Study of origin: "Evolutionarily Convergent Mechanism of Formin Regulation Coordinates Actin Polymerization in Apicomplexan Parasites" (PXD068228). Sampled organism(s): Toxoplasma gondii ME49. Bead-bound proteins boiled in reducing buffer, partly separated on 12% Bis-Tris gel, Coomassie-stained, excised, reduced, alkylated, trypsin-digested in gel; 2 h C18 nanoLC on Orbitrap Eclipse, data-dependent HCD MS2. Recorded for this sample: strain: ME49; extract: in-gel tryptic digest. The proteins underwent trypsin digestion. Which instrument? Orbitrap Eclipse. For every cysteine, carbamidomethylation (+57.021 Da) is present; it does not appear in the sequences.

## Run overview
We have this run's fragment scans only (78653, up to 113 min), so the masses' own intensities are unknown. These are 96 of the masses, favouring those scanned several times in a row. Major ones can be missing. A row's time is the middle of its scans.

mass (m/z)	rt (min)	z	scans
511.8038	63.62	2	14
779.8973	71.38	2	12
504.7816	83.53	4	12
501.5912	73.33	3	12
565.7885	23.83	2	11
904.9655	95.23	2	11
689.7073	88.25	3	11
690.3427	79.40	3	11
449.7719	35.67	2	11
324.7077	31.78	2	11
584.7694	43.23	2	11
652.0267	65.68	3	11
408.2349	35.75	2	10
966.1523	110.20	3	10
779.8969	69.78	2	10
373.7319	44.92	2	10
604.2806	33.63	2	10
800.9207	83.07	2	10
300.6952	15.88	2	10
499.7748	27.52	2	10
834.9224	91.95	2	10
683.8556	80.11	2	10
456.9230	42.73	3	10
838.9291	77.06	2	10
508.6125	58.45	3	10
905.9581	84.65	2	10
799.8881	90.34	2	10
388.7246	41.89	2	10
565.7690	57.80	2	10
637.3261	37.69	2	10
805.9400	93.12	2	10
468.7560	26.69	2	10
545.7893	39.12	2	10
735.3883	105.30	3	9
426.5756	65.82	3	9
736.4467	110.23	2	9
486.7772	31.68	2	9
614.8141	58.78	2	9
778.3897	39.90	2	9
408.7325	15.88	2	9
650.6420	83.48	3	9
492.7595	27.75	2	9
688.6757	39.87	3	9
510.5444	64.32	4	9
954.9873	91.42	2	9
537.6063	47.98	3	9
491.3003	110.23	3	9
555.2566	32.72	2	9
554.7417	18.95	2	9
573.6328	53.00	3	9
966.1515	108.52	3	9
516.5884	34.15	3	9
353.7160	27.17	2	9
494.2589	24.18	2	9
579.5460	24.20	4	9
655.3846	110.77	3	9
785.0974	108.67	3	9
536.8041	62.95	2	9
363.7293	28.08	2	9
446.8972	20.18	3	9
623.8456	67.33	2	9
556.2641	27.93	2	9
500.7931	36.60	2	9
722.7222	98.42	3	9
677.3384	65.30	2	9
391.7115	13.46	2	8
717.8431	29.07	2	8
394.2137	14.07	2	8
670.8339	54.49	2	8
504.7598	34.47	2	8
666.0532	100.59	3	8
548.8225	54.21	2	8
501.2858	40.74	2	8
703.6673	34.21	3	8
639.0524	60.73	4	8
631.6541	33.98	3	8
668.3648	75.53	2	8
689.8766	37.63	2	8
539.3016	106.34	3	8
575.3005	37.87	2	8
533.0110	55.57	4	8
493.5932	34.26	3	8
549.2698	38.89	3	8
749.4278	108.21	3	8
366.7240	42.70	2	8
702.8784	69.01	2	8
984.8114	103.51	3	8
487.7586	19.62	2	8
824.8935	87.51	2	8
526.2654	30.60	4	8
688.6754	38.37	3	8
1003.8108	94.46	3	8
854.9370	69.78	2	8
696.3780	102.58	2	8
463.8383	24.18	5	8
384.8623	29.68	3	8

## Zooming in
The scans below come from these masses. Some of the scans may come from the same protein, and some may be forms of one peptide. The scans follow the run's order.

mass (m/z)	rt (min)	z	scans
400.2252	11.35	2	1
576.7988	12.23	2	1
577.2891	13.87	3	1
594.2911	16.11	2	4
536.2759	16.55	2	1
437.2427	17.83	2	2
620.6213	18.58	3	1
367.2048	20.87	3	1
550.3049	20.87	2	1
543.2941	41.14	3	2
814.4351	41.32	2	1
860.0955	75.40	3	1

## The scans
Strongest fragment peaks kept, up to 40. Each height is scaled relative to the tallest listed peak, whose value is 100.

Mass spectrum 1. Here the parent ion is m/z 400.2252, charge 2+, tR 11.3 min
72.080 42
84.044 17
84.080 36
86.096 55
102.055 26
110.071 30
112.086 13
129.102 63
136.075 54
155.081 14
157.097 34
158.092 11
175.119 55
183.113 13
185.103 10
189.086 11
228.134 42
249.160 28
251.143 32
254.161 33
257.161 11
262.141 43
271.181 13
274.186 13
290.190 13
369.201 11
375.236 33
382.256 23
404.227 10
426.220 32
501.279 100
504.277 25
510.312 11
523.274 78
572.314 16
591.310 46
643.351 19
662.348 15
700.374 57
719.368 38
Proposed peptides:
1. VGAAPATGR [99%]
Source protein: Leucine rich repeat protein (TGME49_313370, A0A125YQX7)
Explained peaks:
immonium V: 72.080
immonium R-17: 112.086
a2: 129.102
b2: 157.097
y1-17: 158.092
y1: 175.119
b3: 228.134
y5(2+): 251.143
y4: 404.227
y5: 501.279
y6: 572.314
y7: 643.351
y8: 700.374
Apparently also in the isolation window: RPKPGASETVR/3 at m/z 399.90, with b2 254.161, y2 274.186, y3 375.236, b3 382.256, y4 504.277, y5 591.310, y6 662.348, y7 719.368

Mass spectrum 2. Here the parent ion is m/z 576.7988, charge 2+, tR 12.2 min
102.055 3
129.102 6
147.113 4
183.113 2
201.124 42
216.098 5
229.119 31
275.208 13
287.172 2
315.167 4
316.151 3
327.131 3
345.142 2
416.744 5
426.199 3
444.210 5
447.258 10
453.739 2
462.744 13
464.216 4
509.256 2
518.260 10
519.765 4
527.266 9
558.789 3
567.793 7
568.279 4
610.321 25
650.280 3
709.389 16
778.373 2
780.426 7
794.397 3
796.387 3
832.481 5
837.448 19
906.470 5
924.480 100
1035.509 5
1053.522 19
Proposed peptides:
1. VESGAVYGDKK [99%]
Source protein: Leucine rich repeat protein (TGME49_313370, A0A125YQX7)
Explained peaks:
immonium E: 102.055
y1-18: 129.102
y1: 147.113
a2: 201.124
internal SGA: 216.098
b2: 229.119
y2: 275.208
internal SGAV: 315.167
b3: 316.151
internal ESGA: 345.142
b5-18: 426.199
b5: 444.210
y4: 447.258
y9-18(2+): 453.739
y9(2+): 462.744
internal YGDK: 464.216
y10-18(2+): 518.260
y10(2+): 527.266
prec-18(2+): 567.793
y5: 610.321
y6: 709.389
y7: 780.426
y8: 837.448
y9-18: 906.470
y9: 924.480
y10-18: 1035.509
y10: 1053.522

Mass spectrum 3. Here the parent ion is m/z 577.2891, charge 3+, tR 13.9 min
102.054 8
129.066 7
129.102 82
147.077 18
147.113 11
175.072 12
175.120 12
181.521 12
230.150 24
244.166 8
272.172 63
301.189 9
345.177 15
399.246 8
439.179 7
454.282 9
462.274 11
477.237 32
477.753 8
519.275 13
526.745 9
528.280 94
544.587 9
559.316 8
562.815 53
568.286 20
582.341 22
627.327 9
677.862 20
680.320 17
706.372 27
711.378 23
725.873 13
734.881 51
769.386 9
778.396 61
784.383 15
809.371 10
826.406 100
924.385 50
Proposed peptides:
1. SSSGGTEPRPGVSGAGAGAK [90%]
Source protein: Leucine rich repeat protein (TGME49_313370, A0A125YQX7)
Explained peaks:
immonium E: 102.054
y1-18: 129.102
a2: 147.077
y1: 147.113
b2: 175.072
y13(2+): 562.815
y14(2+): 627.327
y15(2+): 677.862
y16(2+): 706.372
y17-18(2+): 725.873
y17(2+): 734.881
y18-18(2+): 769.386
y18(2+): 778.396

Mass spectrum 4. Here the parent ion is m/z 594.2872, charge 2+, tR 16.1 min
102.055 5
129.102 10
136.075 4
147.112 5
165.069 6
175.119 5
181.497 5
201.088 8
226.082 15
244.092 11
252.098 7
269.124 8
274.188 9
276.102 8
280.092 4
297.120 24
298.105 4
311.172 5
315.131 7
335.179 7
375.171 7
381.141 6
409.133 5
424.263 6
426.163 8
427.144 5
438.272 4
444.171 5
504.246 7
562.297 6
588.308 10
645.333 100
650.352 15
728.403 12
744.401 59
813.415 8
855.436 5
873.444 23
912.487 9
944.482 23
Proposed peptides:
1. ENAEVGGQEVR [99%]
Source protein: Leucine rich repeat protein (TGME49_313370, A0A125YQX7)
Explained peaks:
a1: 102.055
y1: 175.119
internal AE: 201.088
b2-18: 226.082
b2: 244.092
y2: 274.188
b3-18: 297.120
b3-17: 298.105
b3: 315.131
b4-18: 426.163
b4-17: 427.144
b4: 444.171
y5: 588.308
y6: 645.333
y7: 744.401
y8-18: 855.436
y8: 873.444
y9: 944.482
Apparently also in the isolation window: M[+15.9949]QVYPDKYK/2 at m/z 594.29, with y1 147.112, b2 276.102, b3 375.171, y3 438.272, y5 650.352, y6 813.415, y7 912.487

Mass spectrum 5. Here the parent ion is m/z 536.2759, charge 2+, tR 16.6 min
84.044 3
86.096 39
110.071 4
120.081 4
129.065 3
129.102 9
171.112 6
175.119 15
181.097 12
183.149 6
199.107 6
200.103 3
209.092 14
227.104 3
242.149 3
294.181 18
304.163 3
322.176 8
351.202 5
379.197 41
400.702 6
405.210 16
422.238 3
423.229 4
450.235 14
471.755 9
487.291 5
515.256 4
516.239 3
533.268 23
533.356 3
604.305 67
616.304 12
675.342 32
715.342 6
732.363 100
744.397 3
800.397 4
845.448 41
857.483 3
Proposed peptides:
1. EPLGAAQTER [99%]
Source protein: Leucine rich repeat protein (TGME49_313370, A0A125YQX7)
Explained peaks:
immonium E-18: 84.044
immonium L/I: 86.096
internal GA: 129.065
internal LG: 171.112
y1: 175.119
a2: 199.107
internal AQ: 200.103
b2-18: 209.092
b2: 227.104
internal LGA: 242.149
y2: 304.163
b3-18: 322.176
b4-18: 379.197
y3: 405.210
y8(2+): 423.229
b5-18: 450.235
y9(2+): 471.755
y4-18: 515.256
y4-17: 516.239
y4: 533.268
y5: 604.305
y6: 675.342
y7-17: 715.342
y7: 732.363
y8: 845.448

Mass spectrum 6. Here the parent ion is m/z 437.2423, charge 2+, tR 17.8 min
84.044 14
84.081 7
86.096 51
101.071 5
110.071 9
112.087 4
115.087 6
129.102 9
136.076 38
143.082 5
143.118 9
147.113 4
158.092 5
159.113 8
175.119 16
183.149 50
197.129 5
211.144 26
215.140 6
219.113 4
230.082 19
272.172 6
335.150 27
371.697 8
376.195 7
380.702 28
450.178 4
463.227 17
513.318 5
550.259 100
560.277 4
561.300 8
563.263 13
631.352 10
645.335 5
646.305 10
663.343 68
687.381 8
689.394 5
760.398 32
Proposed peptides:
1. LPLSSSGGR [99%]
Source protein: Leucine rich repeat protein (TGME49_313370, A0A125YQX7)
Explained peaks:
immonium L/I: 86.096
immonium R-17: 112.087
y1-17: 158.092
y1: 175.119
a2: 183.149
b2: 211.144
y8-18(2+): 371.697
y4: 376.195
y8(2+): 380.702
y5: 463.227
y6: 550.259
y7-18: 645.335
y7: 663.343
y8: 760.398

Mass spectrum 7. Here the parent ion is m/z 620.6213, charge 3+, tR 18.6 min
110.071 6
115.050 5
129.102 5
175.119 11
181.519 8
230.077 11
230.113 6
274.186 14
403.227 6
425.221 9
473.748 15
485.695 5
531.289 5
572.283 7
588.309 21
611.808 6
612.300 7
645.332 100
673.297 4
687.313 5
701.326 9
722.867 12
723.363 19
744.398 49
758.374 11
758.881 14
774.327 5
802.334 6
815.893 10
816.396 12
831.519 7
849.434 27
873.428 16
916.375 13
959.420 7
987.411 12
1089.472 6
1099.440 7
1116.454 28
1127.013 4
Against scan 4, the neutral mass is about 672.28 Da heavier. The peaks in common include scan 4's y1, y2, y5, y6 and y7. Shifted by that mass: that scan's b2 to 916.375 (b9 here), b3 to 987.411 (b10 here), b4 to 1116.454 (b11 here).
Proposed peptides:
1. GGDDATRENAEVGGQEVR [99%]
Source protein: Leucine rich repeat protein (TGME49_313370, A0A125YQX7)
Explained peaks:
b2: 115.050
y1: 175.119
b3: 230.077
y2: 274.186
y3: 403.227
b10-17(2+): 485.695
y4: 531.289
y5: 588.309
y6: 645.332
y13(2+): 722.867
y13(2+)+i: 723.363
y7: 744.398
y14(2+): 758.374
y14(2+)+i: 758.881
b8: 802.334
y15(2+): 815.893
y15(2+)+i: 816.396
b9: 916.375
a10: 959.420
b10: 987.411
b11: 1116.454

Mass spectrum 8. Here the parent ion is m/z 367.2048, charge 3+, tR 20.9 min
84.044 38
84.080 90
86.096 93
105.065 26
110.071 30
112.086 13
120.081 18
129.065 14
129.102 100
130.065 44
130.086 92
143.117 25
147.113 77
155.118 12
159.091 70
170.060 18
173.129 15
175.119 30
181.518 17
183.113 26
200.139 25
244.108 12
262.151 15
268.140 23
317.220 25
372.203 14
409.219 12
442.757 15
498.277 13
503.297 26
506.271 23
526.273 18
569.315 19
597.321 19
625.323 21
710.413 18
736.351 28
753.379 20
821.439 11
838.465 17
Proposed peptides:
1. SQRPGAWGLK [99%]
Source protein: Leucine rich repeat protein (TGME49_313370, A0A125YQX7)
Explained peaks:
immonium Q-17: 84.044
immonium K-17: 84.080
immonium L/I: 86.096
immonium R-17: 112.086
y1-18: 129.102
y1-17: 130.086
y1: 147.113
immonium W: 159.091
y3: 317.220
b3: 372.203
y8(2+): 442.757
y9-17(2+): 498.277
y4: 503.297
b5: 526.273

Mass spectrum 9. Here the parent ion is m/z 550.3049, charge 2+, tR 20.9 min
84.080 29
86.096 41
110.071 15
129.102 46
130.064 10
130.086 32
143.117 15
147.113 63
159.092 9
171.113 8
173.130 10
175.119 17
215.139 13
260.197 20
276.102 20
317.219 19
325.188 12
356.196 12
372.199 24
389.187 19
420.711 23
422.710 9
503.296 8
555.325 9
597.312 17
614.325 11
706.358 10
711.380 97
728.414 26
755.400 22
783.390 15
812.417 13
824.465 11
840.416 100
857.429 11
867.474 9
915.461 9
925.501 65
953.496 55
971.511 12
Same neutral mass as scan 8, at another charge and at about the same time. Shared peaks include that scan's b3, y1, y3 and y4.
Proposed peptides:
1. SQRPGAWGLK [99%]
Source protein: Leucine rich repeat protein (TGME49_313370, A0A125YQX7)
Explained peaks:
immonium K-17: 84.080
immonium L/I: 86.096
y1-18: 129.102
y1-17: 130.086
internal GL-28: 143.117
y1: 147.113
immonium W: 159.092
internal GL: 171.113
y2: 260.197
y3: 317.219
y7-17(2+): 356.196
b3: 372.199
b8(2+): 420.711
y4: 503.296
b6: 597.312
y6-17: 614.325
y7-17: 711.380
y7: 728.414
a7: 755.400
b7: 783.390
a8: 812.417
b8: 840.416
y8-17: 867.474
a9: 925.501
b9: 953.496

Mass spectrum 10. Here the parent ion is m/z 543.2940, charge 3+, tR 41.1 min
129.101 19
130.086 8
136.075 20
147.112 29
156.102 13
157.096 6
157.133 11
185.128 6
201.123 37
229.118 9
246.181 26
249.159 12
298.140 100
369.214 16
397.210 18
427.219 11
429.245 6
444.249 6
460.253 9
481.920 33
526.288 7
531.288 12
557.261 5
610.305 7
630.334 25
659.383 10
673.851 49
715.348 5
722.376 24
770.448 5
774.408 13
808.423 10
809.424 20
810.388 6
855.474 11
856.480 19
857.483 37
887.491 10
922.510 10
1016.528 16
Proposed peptides:
1. LAPSSGVEIDKAEVGR [99%]
Source protein: Leucine rich repeat protein (TGME49_313370, A0A125YQX7)
Explained peaks:
a2: 157.133
b2: 185.128
b4: 369.214
y8(2+): 444.249
y4: 460.253
y14(3+): 481.920
y5: 531.288
y12(2+): 630.334
y6: 659.383
y13(2+): 673.851
y14(2+): 722.376
y7: 774.408
y8: 887.491
y9: 1016.528

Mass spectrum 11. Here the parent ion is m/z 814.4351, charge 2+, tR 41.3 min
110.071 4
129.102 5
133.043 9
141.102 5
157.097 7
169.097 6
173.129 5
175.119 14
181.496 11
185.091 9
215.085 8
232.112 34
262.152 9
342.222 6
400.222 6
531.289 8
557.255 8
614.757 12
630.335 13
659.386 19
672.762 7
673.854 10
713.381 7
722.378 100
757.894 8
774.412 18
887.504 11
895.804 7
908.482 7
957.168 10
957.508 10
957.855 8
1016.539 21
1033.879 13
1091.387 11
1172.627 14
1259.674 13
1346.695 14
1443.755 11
The same neutral mass as scan 10, in a different charge state and at about the same time. The peaks in common include that scan's y5, y6, y7, y8, y9, y12(2+), y13(2+) and y14(2+).
Proposed peptides:
1. LAPSSGVEIDKAEVGR [99%]
Source protein: Leucine rich repeat protein (TGME49_313370, A0A125YQX7)
Explained peaks:
internal GV-28: 129.102
internal AP-28: 141.102
internal GV: 157.097
internal AP: 169.097
y1: 175.119
internal PS: 185.091
y5: 531.289
internal PSSGVE: 557.255
y12(2+): 630.335
y6: 659.386
y13(2+): 673.854
y14-18(2+): 713.381
y14(2+): 722.378
y15(2+): 757.894
y7: 774.412
y8: 887.504
y9: 1016.539
y11: 1172.627
y12: 1259.674
y13: 1346.695
y14: 1443.755

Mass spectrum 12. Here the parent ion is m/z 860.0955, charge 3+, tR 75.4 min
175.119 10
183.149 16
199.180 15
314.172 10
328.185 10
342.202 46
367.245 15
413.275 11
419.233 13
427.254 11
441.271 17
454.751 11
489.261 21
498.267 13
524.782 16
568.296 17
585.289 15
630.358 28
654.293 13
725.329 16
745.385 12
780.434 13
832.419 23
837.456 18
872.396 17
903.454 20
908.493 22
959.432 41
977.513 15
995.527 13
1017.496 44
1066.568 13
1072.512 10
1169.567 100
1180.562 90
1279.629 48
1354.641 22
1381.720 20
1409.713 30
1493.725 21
Proposed peptides:
1. RPLPSTGAGASASAGGAPLSFACFAEK [99%]
Source protein: Leucine rich repeat protein (TGME49_313370, A0A125YQX7)
Explained peaks:
b3-18(2+): 175.119
b3: 367.245
b9(2+): 419.233
b10(2+): 454.751
b11-18(2+): 489.261
b11(2+): 498.267
b12-18(2+): 524.782
b13-18(2+): 568.296
y10(2+): 585.289
y5: 654.293
y6: 725.329
b8: 780.434
b9: 837.456
y7: 872.396
b10: 908.493
y8: 959.432
b11-18: 977.513
b11: 995.527
b12: 1066.568
y9: 1072.512
y10: 1169.567
y13: 1354.641
a17: 1381.720
b17: 1409.713

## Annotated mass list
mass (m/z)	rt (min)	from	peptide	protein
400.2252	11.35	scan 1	VGAAPATGR	Leucine rich repeat protein (A0A125YQX7)
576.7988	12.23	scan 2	VESGAVYGDKK	Leucine rich repeat protein (A0A125YQX7)
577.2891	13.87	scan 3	SSSGGTEPRPGVSGAGAGAK	Leucine rich repeat protein (A0A125YQX7)
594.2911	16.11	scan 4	ENAEVGGQEVR	Leucine rich repeat protein (A0A125YQX7)
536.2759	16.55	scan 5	EPLGAAQTER	Leucine rich repeat protein (A0A125YQX7)
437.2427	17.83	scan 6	LPLSSSGGR	Leucine rich repeat protein (A0A125YQX7)
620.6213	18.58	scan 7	GGDDATRENAEVGGQEVR	Leucine rich repeat protein (A0A125YQX7)
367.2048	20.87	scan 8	SQRPGAWGLK	Leucine rich repeat protein (A0A125YQX7)
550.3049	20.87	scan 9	SQRPGAWGLK	Leucine rich repeat protein (A0A125YQX7)
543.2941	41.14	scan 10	LAPSSGVEIDKAEVGR	Leucine rich repeat protein (A0A125YQX7)
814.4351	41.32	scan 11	LAPSSGVEIDKAEVGR	Leucine rich repeat protein (A0A125YQX7)
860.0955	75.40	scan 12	RPLPSTGAGASASAGGAPLSFACFAEK	Leucine rich repeat protein (A0A125YQX7)

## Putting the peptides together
- Scans 1, 2, 3, 4, 5, 6, 7, 8, 9, 10, 11 and 12: 10 peptides of Leucine rich repeat protein (TGME49_313370, A0A125YQX7). These scans cover residues 315-350, 509-528, 546-573, 603-612 and 617-652 of its 1687 residues.